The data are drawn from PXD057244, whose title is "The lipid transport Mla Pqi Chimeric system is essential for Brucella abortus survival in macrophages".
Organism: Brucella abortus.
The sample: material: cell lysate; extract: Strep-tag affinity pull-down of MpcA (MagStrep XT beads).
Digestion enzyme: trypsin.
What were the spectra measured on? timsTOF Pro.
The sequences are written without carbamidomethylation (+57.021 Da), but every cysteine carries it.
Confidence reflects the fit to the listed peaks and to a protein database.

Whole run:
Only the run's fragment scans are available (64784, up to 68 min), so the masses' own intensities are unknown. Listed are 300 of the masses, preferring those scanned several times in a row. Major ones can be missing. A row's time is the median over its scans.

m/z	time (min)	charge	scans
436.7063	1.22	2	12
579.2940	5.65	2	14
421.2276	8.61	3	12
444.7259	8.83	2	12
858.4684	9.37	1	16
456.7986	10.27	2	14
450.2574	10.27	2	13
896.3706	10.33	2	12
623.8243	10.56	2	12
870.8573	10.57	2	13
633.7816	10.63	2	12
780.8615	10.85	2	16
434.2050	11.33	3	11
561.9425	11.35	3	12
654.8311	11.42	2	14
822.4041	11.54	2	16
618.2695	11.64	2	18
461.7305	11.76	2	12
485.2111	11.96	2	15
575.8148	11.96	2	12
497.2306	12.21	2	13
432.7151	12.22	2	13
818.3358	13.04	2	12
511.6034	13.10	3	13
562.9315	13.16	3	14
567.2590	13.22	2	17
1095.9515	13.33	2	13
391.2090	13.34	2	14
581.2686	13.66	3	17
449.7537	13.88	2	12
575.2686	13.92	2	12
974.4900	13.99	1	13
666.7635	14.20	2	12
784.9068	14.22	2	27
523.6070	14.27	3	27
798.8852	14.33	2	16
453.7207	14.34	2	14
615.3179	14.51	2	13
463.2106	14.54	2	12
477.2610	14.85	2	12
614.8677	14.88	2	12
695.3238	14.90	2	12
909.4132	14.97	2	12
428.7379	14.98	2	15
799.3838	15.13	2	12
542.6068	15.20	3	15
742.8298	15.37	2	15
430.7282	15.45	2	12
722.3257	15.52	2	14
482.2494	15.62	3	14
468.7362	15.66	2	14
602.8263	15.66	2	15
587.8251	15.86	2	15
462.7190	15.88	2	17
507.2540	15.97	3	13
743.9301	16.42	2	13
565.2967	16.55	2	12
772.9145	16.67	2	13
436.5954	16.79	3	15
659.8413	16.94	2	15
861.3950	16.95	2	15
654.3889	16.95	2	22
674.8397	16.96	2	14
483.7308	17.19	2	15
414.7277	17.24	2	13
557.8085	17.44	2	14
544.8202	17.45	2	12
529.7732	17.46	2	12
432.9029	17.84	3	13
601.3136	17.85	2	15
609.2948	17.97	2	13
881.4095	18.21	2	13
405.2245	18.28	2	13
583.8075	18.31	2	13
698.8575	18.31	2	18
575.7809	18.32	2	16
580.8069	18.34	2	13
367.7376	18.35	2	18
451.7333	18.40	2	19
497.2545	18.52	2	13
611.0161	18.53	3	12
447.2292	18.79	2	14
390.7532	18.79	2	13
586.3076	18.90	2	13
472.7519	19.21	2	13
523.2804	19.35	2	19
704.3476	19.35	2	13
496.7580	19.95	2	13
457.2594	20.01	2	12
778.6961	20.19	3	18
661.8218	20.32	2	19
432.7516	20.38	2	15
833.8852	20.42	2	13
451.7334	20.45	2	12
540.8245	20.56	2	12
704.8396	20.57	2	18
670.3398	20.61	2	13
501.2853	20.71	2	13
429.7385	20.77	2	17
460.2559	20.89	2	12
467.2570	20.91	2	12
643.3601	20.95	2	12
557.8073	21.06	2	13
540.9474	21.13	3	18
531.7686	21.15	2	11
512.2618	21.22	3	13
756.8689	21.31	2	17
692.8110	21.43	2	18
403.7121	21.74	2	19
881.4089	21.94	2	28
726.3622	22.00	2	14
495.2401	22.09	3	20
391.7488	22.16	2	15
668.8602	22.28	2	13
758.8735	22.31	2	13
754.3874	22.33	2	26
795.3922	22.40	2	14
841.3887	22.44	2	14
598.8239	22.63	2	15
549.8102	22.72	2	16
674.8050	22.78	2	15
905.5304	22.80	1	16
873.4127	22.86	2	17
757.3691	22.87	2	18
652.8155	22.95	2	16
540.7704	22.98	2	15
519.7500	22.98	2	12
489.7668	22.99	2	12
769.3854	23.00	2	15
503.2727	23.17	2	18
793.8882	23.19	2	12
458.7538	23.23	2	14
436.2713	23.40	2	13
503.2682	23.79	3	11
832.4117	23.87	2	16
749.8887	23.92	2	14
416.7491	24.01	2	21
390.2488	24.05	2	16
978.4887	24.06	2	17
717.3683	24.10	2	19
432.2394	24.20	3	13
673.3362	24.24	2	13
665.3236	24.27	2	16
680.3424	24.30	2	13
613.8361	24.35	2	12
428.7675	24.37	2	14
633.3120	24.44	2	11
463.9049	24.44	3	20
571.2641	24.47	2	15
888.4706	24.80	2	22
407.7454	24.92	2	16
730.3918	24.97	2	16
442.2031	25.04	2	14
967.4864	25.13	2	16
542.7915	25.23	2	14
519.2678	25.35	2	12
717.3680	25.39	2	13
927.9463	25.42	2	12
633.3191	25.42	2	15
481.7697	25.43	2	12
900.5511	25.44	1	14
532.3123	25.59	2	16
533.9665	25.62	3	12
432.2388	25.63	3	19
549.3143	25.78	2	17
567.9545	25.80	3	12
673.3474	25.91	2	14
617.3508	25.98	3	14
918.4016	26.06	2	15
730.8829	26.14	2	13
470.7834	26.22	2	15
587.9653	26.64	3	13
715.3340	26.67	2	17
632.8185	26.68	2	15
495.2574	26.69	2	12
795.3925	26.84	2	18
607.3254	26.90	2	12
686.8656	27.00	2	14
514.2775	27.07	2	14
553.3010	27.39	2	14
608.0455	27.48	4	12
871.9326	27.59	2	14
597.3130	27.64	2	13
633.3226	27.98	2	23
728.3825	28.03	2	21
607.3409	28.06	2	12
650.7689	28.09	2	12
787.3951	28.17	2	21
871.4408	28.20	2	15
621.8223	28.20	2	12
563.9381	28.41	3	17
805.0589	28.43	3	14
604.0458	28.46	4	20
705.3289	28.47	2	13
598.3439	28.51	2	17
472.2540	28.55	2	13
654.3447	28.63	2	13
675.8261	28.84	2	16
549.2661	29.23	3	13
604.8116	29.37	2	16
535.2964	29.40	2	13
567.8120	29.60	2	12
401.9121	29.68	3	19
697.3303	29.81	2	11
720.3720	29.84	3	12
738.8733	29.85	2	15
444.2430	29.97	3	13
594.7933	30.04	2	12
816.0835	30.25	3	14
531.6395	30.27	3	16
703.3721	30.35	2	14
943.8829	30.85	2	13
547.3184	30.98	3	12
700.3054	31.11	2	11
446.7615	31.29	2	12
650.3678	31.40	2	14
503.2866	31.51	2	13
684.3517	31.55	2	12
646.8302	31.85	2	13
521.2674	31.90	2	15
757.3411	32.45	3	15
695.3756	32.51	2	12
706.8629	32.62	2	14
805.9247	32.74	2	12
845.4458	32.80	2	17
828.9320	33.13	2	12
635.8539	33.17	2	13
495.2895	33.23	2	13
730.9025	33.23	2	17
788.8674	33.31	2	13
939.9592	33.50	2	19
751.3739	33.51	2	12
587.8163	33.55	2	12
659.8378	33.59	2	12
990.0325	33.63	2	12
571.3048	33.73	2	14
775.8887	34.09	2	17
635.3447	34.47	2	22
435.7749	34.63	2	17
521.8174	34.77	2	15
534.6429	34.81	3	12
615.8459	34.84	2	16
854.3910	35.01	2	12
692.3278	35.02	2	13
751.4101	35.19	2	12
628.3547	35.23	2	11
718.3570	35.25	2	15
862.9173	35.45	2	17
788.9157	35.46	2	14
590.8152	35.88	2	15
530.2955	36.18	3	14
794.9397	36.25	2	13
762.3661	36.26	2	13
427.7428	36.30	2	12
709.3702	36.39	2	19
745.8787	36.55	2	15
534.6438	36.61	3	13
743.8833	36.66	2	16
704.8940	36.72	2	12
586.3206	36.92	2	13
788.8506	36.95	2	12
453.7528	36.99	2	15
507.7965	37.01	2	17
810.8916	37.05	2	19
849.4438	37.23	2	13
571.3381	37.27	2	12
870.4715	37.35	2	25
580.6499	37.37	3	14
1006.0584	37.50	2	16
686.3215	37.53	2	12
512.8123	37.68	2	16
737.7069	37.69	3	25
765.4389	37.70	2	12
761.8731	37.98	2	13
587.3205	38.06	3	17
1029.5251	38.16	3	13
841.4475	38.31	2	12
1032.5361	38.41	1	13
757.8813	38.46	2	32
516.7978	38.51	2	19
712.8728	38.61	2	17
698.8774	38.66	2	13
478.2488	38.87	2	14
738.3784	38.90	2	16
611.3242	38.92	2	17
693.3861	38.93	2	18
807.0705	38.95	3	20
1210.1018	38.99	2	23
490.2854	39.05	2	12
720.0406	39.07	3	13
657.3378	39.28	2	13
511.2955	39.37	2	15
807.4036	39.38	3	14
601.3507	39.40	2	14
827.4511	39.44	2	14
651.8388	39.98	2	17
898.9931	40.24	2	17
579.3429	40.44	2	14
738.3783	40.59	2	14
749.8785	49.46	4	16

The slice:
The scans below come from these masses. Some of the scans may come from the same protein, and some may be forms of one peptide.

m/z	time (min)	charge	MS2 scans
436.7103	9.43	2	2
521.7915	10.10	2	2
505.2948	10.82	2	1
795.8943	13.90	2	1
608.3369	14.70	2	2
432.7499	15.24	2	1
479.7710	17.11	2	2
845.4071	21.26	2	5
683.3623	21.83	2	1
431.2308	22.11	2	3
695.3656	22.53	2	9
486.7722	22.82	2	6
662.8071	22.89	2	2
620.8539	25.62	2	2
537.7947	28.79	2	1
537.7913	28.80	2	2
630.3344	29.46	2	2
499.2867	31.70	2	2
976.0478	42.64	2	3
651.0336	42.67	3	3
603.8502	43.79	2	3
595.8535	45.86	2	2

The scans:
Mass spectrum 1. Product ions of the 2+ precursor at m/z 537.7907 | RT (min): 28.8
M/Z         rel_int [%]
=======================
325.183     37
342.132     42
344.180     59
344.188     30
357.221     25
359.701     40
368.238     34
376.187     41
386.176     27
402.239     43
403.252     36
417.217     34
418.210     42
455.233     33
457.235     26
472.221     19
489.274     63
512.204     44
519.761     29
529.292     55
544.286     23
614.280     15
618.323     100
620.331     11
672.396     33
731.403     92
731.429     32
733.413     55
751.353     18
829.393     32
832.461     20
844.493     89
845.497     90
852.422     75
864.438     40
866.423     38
Putative peptide: TELLESVAGR (prob. 99%)
Peak assignments: 344.180 (b3); 402.239 (y4); 489.274 (y5); 618.323 (y6); 731.403 (y7); 844.493 (y8); 845.497 (y8 isotope)

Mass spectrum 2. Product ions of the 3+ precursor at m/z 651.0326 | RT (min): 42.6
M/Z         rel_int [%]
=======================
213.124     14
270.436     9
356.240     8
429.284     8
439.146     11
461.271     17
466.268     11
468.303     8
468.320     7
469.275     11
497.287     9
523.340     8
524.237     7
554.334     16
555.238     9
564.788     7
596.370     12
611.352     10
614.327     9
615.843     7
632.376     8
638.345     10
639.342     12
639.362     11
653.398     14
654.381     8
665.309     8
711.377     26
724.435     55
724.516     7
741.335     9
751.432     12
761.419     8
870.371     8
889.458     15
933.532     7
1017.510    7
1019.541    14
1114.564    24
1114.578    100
Putative peptide: VQQLLAAIPGAEEAVSQVK (prob. 90%)
Peak assignments: 461.271 (y4); 469.275 (b4); 555.238 (int(PGAEEA)); 614.327 (y12(2+)); 653.398 (b6); 724.435 (b7); 889.458 (y8); 1017.510 (y10); 1114.578 (y11)

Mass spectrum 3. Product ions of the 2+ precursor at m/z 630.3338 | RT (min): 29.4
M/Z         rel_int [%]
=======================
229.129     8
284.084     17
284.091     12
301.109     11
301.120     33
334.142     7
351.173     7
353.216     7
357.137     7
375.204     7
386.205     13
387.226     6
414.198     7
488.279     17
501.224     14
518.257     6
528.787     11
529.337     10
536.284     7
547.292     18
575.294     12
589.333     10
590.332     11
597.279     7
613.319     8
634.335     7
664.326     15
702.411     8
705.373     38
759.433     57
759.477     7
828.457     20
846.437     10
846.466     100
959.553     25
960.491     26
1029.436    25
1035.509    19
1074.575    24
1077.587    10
Putative peptide: GQDISGLTIAER (prob. 99%)
Peak assignments: 284.091 (b3-NH3); 301.120 (b3); 375.204 (y3); 386.205 (a4); 414.198 (b4); 488.279 (y4); 501.224 (b5); 528.787 (y10-H2O(2+)); 589.333 (y5); 702.411 (y6); 759.433 (y7); 828.457 (y8-H2O); 846.466 (y8); 959.553 (y9); 1074.575 (y10)

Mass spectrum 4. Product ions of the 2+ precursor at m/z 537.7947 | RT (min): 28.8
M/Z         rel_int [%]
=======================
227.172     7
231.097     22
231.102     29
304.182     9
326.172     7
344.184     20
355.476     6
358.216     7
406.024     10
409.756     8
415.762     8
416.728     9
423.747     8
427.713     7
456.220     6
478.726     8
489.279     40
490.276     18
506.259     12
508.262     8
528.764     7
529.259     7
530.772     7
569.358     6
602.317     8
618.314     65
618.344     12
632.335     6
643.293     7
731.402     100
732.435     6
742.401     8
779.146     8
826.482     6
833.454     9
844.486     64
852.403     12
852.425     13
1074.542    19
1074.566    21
The same precursor as scan 1 and at about the same time. Shared peaks include scan 1's b3, y5, y6, y7 and y8.
Putative peptide: TELLESVAGR (prob. 90%)
Peak assignments: 227.172 (int(LL)); 231.097 (b2); 326.172 (b3-H2O); 344.184 (b3); 489.279 (y5); 618.314 (y6); 731.402 (y7); 826.482 (y8-H2O); 844.486 (y8)

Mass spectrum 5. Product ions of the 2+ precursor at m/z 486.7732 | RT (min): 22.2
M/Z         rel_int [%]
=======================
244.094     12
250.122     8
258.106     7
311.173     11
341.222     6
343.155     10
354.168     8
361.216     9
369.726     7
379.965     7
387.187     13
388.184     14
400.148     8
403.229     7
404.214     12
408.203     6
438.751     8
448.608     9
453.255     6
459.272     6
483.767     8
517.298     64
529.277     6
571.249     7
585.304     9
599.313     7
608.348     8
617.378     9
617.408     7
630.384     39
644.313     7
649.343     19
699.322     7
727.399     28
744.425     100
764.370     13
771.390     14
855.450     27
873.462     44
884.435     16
Putative peptide: VENLLQEK (prob. 99%)
Peak assignments: 244.094 (int(EN)); 258.106 (int(QE)); 387.187 (y3-NH3); 404.214 (y3); 517.298 (y4); 630.384 (y5); 727.399 (y6-NH3); 744.425 (y6); 855.450 (y7-H2O); 873.462 (y7)

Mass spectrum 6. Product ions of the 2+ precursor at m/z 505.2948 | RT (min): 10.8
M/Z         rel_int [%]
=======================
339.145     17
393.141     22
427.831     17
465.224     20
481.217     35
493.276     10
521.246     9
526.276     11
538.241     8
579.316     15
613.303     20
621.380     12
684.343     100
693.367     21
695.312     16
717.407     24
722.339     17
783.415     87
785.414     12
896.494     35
Putative peptide: LIVASHNAGK (prob. 99%)
Peak assignments: 339.145 (int(SHN)); 526.276 (y5); 613.303 (y6); 621.380 (b6); 684.343 (y7); 717.407 (b7-H2O); 783.415 (y8); 896.494 (y9)

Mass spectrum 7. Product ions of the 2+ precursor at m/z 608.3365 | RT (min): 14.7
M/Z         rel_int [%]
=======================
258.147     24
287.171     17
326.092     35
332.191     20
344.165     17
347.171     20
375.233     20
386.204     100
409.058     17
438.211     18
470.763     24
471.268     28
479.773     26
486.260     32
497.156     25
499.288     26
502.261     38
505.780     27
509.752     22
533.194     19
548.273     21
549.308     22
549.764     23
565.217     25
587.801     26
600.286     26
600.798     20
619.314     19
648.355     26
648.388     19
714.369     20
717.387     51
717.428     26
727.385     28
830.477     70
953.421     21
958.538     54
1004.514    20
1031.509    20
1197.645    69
Putative peptide: EKQIVDQSIR (prob. 90%)
Peak assignments: 258.147 (b2); 375.233 (y3); 386.204 (b3); 470.763 (y8-H2O(2+)); 471.268 (y8-H2O(2+) isotope); 479.773 (y8(2+)); 486.260 (y4-NH3); 499.288 (b4); 717.387 (y6); 830.477 (y7); 958.538 (y8)

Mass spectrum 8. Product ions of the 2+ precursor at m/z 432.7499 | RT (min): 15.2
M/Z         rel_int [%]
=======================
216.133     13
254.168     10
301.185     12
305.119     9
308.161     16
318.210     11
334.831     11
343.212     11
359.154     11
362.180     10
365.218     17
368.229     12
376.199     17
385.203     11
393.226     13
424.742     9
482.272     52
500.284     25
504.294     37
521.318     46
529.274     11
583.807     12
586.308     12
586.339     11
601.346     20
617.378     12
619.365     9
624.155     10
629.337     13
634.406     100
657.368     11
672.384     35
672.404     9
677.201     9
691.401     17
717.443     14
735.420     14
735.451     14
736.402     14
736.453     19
Putative peptide: ETIRFAK (prob. 98%)
Peak assignments: 365.218 (y3); 368.229 (y6(2+)); 482.272 (b4-H2O); 500.284 (b4); 504.294 (y4-NH3); 521.318 (y4); 617.378 (y5-NH3); 629.337 (b5-H2O); 634.406 (y5); 717.443 (y6-H2O); 735.451 (y6)

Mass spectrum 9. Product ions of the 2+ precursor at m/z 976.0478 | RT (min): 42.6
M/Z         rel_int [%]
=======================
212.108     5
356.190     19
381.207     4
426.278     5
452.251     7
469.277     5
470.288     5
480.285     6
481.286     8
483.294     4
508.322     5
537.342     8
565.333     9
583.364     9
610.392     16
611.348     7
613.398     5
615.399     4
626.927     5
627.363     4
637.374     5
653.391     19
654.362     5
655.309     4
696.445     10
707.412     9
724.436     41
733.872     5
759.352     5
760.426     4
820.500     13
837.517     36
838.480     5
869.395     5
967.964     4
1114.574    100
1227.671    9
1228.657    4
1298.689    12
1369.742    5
Same neutral mass as scan 2, in a different charge state and at about the same time. Shared peaks include scan 2's b4, b6, b7 and y11.
Putative peptide: VQQLLAAIPGAEEAVSQVK (prob. 90%)
Peak assignments: 356.190 (b3); 452.251 (b4-NH3); 469.277 (b4); 483.294 (int(QQLL)); 565.333 (b5-NH3); 653.391 (b6); 696.445 (a7); 707.412 (b7-NH3); 724.436 (b7); 760.426 (y7); 820.500 (b8-NH3); 837.517 (b8); 1114.574 (y11); 1227.671 (y12); 1298.689 (y13); 1369.742 (y14)

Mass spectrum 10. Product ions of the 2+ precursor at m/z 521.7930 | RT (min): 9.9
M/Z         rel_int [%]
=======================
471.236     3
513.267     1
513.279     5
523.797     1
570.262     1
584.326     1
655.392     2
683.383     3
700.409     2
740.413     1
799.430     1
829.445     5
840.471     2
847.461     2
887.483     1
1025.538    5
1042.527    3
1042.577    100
Putative peptide: RGEQLVGQR (prob. 90%)
Peak assignments: 471.236 (b4); 513.279 (precursor-NH3(2+)); 584.326 (b5); 655.392 (a6); 683.383 (b6); 700.409 (y6); 740.413 (b7); 829.445 (y7); 1042.577 (precursor)

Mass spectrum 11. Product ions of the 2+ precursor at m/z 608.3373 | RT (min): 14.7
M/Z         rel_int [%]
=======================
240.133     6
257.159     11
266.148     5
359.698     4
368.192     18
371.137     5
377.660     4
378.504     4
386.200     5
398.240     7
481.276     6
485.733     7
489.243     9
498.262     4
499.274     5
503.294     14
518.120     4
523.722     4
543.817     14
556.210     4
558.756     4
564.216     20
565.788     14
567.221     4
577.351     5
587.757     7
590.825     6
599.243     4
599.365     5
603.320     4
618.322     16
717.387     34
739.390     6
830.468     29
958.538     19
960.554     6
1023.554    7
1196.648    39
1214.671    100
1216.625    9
Same precursor as scan 7 and at about the same time. The peaks in common include scan 7's b3, y6, y7 and y8.
Putative peptide: EKQIVDQSIR (prob. 99%)
Peak assignments: 240.133 (b2-H2O); 368.192 (b3-H2O); 386.200 (b3); 481.276 (b4-H2O); 503.294 (y4); 543.817 (y9(2+)); 618.322 (y5); 717.387 (y6); 830.468 (y7); 958.538 (y8); 1023.554 (b9-H2O)

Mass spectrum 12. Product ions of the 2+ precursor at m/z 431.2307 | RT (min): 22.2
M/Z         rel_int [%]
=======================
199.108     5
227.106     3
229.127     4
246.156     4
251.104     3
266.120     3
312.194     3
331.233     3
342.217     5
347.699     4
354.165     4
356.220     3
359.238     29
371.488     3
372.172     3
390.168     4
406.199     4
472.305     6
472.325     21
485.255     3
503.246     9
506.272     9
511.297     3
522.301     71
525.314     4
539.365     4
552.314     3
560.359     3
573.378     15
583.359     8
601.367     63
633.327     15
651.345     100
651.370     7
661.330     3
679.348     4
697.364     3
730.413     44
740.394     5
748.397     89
Putative peptide: MEELIAR (prob. 99%)
Peak assignments: 229.127 (y2-NH3); 246.156 (y2); 342.217 (y3-NH3); 356.220 (int(ELI)); 359.238 (y3); 472.325 (y4); 583.359 (y5-H2O); 601.367 (y5); 730.413 (y6)
Probably co-isolated: IPEYIAR/2 at m/z 431.24, with 503.246 (b4); 522.301 (y4); 651.345 (y5); 748.397 (y6)

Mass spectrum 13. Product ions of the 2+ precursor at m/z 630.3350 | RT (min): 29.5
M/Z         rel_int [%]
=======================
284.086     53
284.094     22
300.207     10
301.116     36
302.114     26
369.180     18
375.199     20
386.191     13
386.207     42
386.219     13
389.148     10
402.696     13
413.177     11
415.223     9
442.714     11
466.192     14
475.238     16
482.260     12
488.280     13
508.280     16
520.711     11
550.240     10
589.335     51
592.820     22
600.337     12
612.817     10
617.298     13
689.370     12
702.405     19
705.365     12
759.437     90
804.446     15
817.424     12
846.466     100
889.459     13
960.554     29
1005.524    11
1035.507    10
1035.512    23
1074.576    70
Same precursor as scan 3 and at about the same time. Recurring here: that scan's b3, y3, y4, y5, y6, y7, y8 and y10.
Putative peptide: GQDISGLTIAER (prob. 99%)
Peak assignments: 284.086 (b3-NH3); 301.116 (b3); 375.199 (y3); 415.223 (y8-NH3(2+)); 488.280 (y4); 589.335 (y5); 592.820 (y11-H2O(2+)); 702.405 (y6); 759.437 (y7); 846.466 (y8); 1074.576 (y10)

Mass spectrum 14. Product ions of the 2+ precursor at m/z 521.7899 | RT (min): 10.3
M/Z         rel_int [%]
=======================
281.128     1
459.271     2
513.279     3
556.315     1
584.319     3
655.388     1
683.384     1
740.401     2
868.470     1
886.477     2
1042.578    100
Same precursor as scan 10 and at about the same time. Shared peaks include scan 10's b5, b6 and b7.
Putative peptide: RGEQLVGQR (prob. 90%)
Peak assignments: 459.271 (y4); 513.279 (precursor-NH3(2+)); 584.319 (b5); 655.388 (a6); 683.384 (b6); 740.401 (b7); 868.470 (b8); 886.477 (y8); 1042.578 (precursor)

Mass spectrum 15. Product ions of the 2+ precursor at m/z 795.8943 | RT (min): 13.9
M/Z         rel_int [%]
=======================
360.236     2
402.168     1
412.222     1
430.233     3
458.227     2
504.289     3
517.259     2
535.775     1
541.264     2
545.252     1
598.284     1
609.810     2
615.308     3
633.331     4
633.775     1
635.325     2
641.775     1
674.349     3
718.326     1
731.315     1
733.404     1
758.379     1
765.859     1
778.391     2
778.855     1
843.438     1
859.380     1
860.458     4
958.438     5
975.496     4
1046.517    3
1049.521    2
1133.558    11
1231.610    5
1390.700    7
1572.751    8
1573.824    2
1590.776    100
Putative peptide: no reliable match

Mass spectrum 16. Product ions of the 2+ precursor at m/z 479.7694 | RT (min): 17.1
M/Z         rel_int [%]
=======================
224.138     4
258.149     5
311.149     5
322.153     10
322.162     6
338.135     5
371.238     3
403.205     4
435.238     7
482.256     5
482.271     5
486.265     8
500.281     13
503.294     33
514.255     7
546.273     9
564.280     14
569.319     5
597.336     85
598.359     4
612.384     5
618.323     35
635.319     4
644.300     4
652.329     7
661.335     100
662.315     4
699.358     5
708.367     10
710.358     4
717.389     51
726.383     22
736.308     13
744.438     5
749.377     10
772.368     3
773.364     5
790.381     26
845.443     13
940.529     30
Compared with scan 11, this peptide measures about 257.14 Da lighter. Shared peaks include that scan's y4, y5 and y6.
Putative peptide: QIVDQSIR (prob. 90%)
Peak assignments: 224.138 (b2-H2O); 486.265 (y4-NH3); 503.294 (y4); 618.323 (y5); 717.389 (y6)
Probably co-isolated: AVEPELM[Oxidation]R/2 at m/z 480.75, with 322.153 (y2); 435.238 (y3); 564.280 (y4); 661.335 (y5); 790.381 (y6)

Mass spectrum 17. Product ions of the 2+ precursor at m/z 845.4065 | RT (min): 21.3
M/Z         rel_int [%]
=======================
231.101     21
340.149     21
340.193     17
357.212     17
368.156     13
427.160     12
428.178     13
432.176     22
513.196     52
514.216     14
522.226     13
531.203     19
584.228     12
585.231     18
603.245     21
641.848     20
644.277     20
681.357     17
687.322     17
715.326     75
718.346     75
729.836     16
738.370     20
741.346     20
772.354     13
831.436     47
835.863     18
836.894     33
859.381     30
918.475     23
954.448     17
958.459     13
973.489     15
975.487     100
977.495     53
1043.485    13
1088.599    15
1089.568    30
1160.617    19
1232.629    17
Putative peptide: TDGGEAAIGSLSGGNQQK (prob. 90%)
Peak assignments: 513.196 (b6-H2O); 531.203 (b6); 584.228 (b7-H2O); 715.326 (b8); 718.346 (y7); 772.354 (b9); 831.436 (y8); 836.894 (precursor-NH3(2+)); 859.381 (b10); 918.475 (y9); 954.448 (b11-H2O); 958.459 (y10-NH3); 975.487 (y10)

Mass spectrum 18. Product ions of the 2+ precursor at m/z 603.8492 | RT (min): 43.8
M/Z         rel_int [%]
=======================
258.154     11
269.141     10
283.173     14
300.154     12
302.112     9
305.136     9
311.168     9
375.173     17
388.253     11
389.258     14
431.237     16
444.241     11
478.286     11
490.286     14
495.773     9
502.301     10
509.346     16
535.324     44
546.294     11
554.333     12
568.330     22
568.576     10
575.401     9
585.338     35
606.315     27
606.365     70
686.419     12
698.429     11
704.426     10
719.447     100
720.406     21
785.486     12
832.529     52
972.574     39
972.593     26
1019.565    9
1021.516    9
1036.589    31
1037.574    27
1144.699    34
Putative peptide: AVGM[Oxidation]ILAFLQK (prob. 99%)
Peak assignments: 375.173 (b4); 388.253 (y3); 490.286 (y8(2+)); 535.324 (y4); 568.330 (y10(2+)); 606.365 (y5); 719.447 (y6); 832.529 (y7); 972.593 (y9-CH4SO); 1019.565 (y9-NH3); 1036.589 (y9)

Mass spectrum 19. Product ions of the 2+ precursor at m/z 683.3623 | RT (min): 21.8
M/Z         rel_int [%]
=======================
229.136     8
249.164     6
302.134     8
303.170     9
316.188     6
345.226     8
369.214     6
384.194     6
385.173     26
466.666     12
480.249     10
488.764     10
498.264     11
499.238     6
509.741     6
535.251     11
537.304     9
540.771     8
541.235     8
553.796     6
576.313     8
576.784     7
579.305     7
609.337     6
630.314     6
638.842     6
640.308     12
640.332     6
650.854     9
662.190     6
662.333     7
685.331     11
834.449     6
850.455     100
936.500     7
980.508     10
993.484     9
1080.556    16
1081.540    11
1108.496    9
Putative peptide: ATLTEPIVN[Deamidated]GHGR (prob. 40%)
Peak assignments: 316.188 (int(TLT)); 369.214 (b4-H2O); 498.264 (b5-H2O); 540.771 (y10(2+)); 638.842 (y12-H2O(2+)); 640.308 (y6); 850.455 (y8); 980.508 (b10-NH3); 1080.556 (y10)

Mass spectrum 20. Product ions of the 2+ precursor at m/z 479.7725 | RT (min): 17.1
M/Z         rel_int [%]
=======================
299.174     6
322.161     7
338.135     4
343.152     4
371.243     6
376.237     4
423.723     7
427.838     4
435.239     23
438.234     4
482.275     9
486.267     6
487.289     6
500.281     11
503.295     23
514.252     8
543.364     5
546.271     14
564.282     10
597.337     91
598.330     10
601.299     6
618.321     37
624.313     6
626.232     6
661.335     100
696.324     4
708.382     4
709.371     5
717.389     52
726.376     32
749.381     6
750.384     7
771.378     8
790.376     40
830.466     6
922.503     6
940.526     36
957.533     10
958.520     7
The same precursor as scan 16 and at about the same time. The peaks in common include that scan's y4, y5 and y6.
Putative peptide: QIVDQSIR (prob. 99%)
Peak assignments: 438.234 (b4-H2O); 486.267 (y4-NH3); 503.295 (y4); 601.299 (y5-NH3); 618.321 (y5); 717.389 (y6); 830.466 (y7)
Probably co-isolated: AVEPELM[Oxidation]R/2 at m/z 480.75, with 435.239 (y3); 564.282 (y4); 661.335 (y5); 790.376 (y6)

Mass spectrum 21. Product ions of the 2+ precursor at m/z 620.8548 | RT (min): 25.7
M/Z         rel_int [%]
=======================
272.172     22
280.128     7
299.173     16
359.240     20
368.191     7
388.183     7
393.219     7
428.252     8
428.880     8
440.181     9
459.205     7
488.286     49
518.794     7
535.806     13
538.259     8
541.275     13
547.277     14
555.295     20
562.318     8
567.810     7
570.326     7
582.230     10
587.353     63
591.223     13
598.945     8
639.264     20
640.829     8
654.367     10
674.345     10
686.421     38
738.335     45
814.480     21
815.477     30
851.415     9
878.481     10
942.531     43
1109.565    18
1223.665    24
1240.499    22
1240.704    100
Putative peptide: LGQQQVVEIAR (prob. 99%)
Peak assignments: 299.173 (b3); 359.240 (y3); 488.286 (y4); 535.806 (y9(2+)); 538.259 (b5-NH3); 555.295 (b5); 570.326 (y5-NH3); 587.353 (y5); 654.367 (b6); 686.421 (y6); 814.480 (y7); 942.531 (y8); 1240.704 (precursor)

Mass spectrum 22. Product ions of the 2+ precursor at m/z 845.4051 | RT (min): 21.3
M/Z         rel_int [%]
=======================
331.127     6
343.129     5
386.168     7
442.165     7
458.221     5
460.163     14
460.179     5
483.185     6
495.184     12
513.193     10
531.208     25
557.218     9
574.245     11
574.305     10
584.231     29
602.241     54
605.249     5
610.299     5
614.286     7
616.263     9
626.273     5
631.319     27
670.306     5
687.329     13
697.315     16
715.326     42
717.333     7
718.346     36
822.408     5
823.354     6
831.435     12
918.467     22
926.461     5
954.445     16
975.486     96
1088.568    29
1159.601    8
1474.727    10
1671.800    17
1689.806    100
Same precursor as scan 17 and at about the same time. Shared peaks include scan 17's b6, b8, y7, y8, y9 and y10.
Putative peptide: TDGGEAAIGSLSGGNQQK (prob. 99%)
Peak assignments: 331.127 (b4); 442.165 (b5-H2O); 460.163 (b5); 513.193 (b6-H2O); 531.208 (b6); 574.245 (a7); 574.305 (y5); 584.231 (b7-H2O); 602.241 (b7); 614.286 (y6-NH3); 631.319 (y6); 687.329 (a8); 697.315 (b8-H2O); 715.326 (b8); 718.346 (y7); 831.435 (y8); 918.467 (y9); 954.445 (b11-H2O); 975.486 (y10); 1088.568 (y11); 1159.601 (y12); 1689.806 (precursor)

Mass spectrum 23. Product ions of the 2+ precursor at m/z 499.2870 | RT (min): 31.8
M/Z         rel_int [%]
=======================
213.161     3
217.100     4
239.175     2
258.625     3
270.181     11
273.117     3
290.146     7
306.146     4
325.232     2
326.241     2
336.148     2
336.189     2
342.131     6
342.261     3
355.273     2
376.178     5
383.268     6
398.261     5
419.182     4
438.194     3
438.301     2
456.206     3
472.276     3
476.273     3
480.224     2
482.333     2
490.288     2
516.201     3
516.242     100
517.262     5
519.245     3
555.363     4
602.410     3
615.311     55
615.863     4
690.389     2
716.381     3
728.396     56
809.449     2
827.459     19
Putative peptide: GLVLVPEDR (prob. 99%)
Peak assignments: 213.161 (int(LV)); 258.625 (y4(2+)); 270.181 (b3); 273.117 (y2-NH3); 290.146 (y2); 342.131 (int(PED)); 355.273 (a4); 383.268 (b4); 419.182 (y3); 482.333 (b5); 490.288 (precursor-H2O(2+)); 516.242 (y4); 615.311 (y5); 728.396 (y6); 809.449 (y7-H2O); 827.459 (y7)

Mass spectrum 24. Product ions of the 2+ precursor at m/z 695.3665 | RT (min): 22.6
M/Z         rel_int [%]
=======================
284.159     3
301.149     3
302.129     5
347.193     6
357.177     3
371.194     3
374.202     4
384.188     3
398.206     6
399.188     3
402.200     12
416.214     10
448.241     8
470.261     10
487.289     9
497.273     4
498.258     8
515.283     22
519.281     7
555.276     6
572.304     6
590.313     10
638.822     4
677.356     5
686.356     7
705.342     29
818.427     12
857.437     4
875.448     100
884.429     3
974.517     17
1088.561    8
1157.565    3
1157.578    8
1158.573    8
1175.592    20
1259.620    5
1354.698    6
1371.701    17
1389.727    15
Putative peptide: ITSNVGIDAATAEK (prob. 99%)
Peak assignments: 284.159 (b3-H2O); 301.149 (int(SNV)); 347.193 (y3); 357.177 (int(GIDA)); 371.194 (int(IDAA)); 398.206 (b4-H2O); 399.188 (b4-NH3); 402.200 (int(TSNV)); 416.214 (b4); 448.241 (y4); 487.289 (a5); 497.273 (b5-H2O); 498.258 (b5-NH3); 515.283 (b5); 519.281 (y5); 555.276 (b6-NH3); 572.304 (b6); 590.313 (y6); 638.822 (y13(2+)); 686.356 (precursor-H2O(2+)); 705.342 (y7); 818.427 (y8); 857.437 (y9-H2O); 875.448 (y9); 974.517 (y10); 1088.561 (y11); 1157.578 (y12-H2O); 1158.573 (y12-NH3); 1175.592 (y12); 1259.620 (y13-NH3); 1389.727 (precursor)

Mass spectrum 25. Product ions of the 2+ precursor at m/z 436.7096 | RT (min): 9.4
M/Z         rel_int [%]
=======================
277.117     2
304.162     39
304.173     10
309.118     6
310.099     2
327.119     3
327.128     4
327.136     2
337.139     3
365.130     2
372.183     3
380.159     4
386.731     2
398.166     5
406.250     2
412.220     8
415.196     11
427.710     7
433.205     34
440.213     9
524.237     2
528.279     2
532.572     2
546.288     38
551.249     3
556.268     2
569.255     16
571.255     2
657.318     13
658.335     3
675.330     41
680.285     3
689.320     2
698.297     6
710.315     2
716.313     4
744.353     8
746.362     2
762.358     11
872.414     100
Putative peptide: not identified

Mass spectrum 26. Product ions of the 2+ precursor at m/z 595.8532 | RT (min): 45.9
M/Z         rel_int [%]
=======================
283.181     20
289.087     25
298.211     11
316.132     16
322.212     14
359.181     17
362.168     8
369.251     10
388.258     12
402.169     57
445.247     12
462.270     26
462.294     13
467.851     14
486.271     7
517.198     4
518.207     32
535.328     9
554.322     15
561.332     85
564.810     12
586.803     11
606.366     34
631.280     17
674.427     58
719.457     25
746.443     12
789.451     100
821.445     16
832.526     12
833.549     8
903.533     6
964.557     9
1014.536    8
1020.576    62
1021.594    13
Relative to scan 18, this peptide measures about 15.99 Da lighter. Shared peaks include that scan's y3, y4, y5, y6 and y7. Moved by the same mass: scan 18's b4 to 359.181, y9 to 1020.576.
Putative peptide: AVGMILAFLQK (prob. 99%)
Peak assignments: 359.181 (b4); 388.258 (y3); 535.328 (y4); 606.366 (y5); 719.457 (y6); 832.526 (y7); 1020.576 (y9)

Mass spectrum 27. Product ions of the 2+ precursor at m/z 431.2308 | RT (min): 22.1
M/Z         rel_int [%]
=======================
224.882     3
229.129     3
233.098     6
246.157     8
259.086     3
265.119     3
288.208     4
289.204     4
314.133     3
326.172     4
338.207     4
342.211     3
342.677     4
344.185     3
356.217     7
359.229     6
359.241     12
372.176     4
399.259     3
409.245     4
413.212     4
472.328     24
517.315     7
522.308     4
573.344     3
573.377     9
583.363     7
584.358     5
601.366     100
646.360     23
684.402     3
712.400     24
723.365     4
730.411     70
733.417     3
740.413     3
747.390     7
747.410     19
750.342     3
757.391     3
The same precursor as scan 12 and at about the same time. Recurring here: that scan's y2, y3, y4, y5 and y6.
Putative peptide: MEELIAR (prob. 99%)
Peak assignments: 229.129 (y2-NH3); 233.098 (a2); 246.157 (y2); 338.207 (int(ELI-H2O)); 342.211 (y3-NH3); 356.217 (int(ELI)); 359.241 (y3); 372.176 (int(EEL)); 472.328 (y4); 583.363 (y5-H2O); 601.366 (y5); 712.400 (y6-H2O); 730.411 (y6)

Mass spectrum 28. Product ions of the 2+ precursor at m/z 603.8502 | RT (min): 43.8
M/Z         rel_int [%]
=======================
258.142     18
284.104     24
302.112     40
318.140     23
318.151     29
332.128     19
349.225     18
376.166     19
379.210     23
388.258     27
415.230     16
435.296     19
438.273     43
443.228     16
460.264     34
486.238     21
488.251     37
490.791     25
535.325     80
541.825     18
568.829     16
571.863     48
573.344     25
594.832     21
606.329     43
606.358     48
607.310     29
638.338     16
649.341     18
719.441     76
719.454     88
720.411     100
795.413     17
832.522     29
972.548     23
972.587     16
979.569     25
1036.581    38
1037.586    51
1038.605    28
Same precursor as scan 18 and at about the same time. Shared peaks include that scan's y3, y4, y5, y6, y7 and y9.
Putative peptide: AVGM[Oxidation]ILAFLQK (prob. 99%)
Peak assignments: 258.142 (y2-NH3); 388.258 (y3); 488.251 (b5); 535.325 (y4); 606.358 (y5); 719.441 (y6); 832.522 (y7); 972.587 (y9-CH4SO); 979.569 (y8); 1036.581 (y9)

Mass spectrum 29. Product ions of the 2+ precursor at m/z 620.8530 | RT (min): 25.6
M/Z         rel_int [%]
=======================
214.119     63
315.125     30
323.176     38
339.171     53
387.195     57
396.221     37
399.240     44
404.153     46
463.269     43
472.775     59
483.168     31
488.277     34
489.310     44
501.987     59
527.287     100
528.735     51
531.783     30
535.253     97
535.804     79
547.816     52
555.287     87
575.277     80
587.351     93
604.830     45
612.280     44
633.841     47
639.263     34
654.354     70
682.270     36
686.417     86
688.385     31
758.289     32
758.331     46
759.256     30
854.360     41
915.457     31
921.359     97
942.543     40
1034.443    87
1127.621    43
The same precursor as scan 21 and at about the same time. Shared peaks include that scan's b5, b6, y4, y5, y6, y8 and y9(2+).
Putative peptide: LGQQQVVEIAR (prob. 99%)
Peak assignments: 488.277 (y4); 527.287 (y9-NH3(2+)); 535.804 (y9(2+)); 555.287 (b5); 587.351 (y5); 654.354 (b6); 686.417 (y6); 942.543 (y8); 1127.621 (y10)

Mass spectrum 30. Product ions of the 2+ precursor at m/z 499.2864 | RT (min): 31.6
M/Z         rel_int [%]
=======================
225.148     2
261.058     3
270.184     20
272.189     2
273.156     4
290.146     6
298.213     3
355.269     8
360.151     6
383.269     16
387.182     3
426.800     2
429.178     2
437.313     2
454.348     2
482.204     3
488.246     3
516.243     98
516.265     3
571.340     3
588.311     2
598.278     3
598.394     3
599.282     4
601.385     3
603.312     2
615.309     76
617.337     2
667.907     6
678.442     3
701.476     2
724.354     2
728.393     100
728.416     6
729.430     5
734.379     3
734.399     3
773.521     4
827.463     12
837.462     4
The same precursor as scan 23 and at about the same time. The peaks in common include that scan's b3, b4, y2, y4, y5, y6 and y7.
Putative peptide: GLVLVPEDR (prob. 99%)
Peak assignments: 270.184 (b3); 290.146 (y2); 355.269 (a4); 383.269 (b4); 516.243 (y4); 598.278 (y5-NH3); 615.309 (y5); 728.393 (y6); 827.463 (y7)

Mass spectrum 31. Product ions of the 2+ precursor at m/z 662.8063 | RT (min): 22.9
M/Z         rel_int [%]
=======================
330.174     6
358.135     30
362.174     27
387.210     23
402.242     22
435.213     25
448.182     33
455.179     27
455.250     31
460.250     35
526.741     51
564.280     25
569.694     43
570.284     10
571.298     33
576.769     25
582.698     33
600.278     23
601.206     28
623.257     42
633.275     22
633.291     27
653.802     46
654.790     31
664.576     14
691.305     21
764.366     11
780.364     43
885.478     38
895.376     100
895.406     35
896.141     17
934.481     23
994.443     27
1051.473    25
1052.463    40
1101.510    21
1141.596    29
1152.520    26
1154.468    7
Putative peptide: TATGVDFAEEER (prob. 99%)
Peak assignments: 362.174 (int(VDF)); 576.769 (y10(2+)); 633.291 (y5); 653.802 (precursor-H2O(2+)); 780.364 (y6); 895.376 (y7); 994.443 (y8); 1051.473 (y9); 1152.520 (y10)

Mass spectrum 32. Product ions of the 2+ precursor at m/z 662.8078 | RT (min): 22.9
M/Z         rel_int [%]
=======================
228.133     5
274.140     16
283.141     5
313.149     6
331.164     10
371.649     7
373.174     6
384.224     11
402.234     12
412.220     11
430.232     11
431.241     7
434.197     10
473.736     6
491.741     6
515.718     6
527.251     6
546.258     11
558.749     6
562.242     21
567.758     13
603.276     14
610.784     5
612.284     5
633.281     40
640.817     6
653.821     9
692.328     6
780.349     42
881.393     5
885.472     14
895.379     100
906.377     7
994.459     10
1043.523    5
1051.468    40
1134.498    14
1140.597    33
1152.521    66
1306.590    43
The same precursor as scan 31 and at about the same time. Recurring here: that scan's y5, y6, y7, y8, y9 and y10.
Putative peptide: TATGVDFAEEER (prob. 99%)
Peak assignments: 274.140 (b3); 313.149 (b4-H2O); 331.164 (b4); 373.174 (int(TGVD)); 402.234 (a5); 412.220 (b5-H2O); 430.232 (b5); 527.251 (b6-H2O); 562.242 (y4); 567.758 (y10-H2O(2+)); 603.276 (y11-H2O(2+)); 612.284 (y11(2+)); 633.281 (y5); 692.328 (b7); 780.349 (y6); 895.379 (y7); 994.459 (y8); 1051.468 (y9); 1134.498 (y10-H2O); 1152.521 (y10)

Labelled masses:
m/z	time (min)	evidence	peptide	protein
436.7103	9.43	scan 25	unknown	-
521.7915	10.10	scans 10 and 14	RGEQLVGQR	NfeD-like C-terminal domain-containing protein (Q57A09)
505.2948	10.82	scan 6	LIVASHNAGK	dITP/XTP pyrophosphatase (Q57FK2)
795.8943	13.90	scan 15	unknown	-
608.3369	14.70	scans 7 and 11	EKQIVDQSIR	rbsA-3
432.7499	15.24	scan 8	ETIRFAK	DUF2267 domain-containing protein (Q57EH2)
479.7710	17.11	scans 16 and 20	QIVDQSIR	rbsA-3
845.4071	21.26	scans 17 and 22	TDGGEAAIGSLSGGNQQK	rbsA-3
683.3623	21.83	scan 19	ATLTEPIVN[Deamidated]GHGR (only a guess)	NfeD-like C-terminal domain-containing protein (Q57A09), if the peptide is right
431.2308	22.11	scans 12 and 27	MEELIAR	DUF2267 domain-containing protein (Q57EH2)
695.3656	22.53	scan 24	ITSNVGIDAATAEK	DUF2267 domain-containing protein (Q57EH2)
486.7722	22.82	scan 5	VENLLQEK	dITP/XTP pyrophosphatase (Q57FK2)
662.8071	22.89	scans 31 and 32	TATGVDFAEEER	rbsA-3
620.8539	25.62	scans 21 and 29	LGQQQVVEIAR	rbsA-3
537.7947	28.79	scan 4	TELLESVAGR	rbsA-3
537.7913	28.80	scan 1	TELLESVAGR	rbsA-3
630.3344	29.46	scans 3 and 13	GQDISGLTIAER	rbsA-3
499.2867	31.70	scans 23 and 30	GLVLVPEDR	rbsA-3
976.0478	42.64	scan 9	VQQLLAAIPGAEEAVSQVK	DUF2267 domain-containing protein (Q57EH2)
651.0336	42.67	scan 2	VQQLLAAIPGAEEAVSQVK	DUF2267 domain-containing protein (Q57EH2)
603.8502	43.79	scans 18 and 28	AVGM[Oxidation]ILAFLQK	DUF2267 domain-containing protein (Q57EH2)
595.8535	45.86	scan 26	AVGMILAFLQK	DUF2267 domain-containing protein (Q57EH2)

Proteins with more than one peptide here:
- Scans 1, 3, 4, 7, 11, 13, 16, 17, 20, 21, 22, 23, 29, 30, 31 and 32: 8 peptides of RbsA-3, ribose ABC transporter, ATP-binding protein (rbsA-3, Q578Y2). These scans cover residues 119-130, 154-164, 310-319, 331-342, 346-354, 388-397 and 403-420 of its 514 residues.
- Scans 2, 8, 9, 12, 18, 24, 26, 27 and 28: 5 peptides of DUF2267 domain-containing protein (BruAb1_0584, Q57EH2). These scans cover residues 1-32, 39-57 and 92-98 of its 120 residues.
- Scans 5 and 6: 2 peptides of dITP/XTP pyrophosphatase (BruAb1_0171, Q57FK2). These scans cover residues 9-18 and 110-117 of its 220 residues.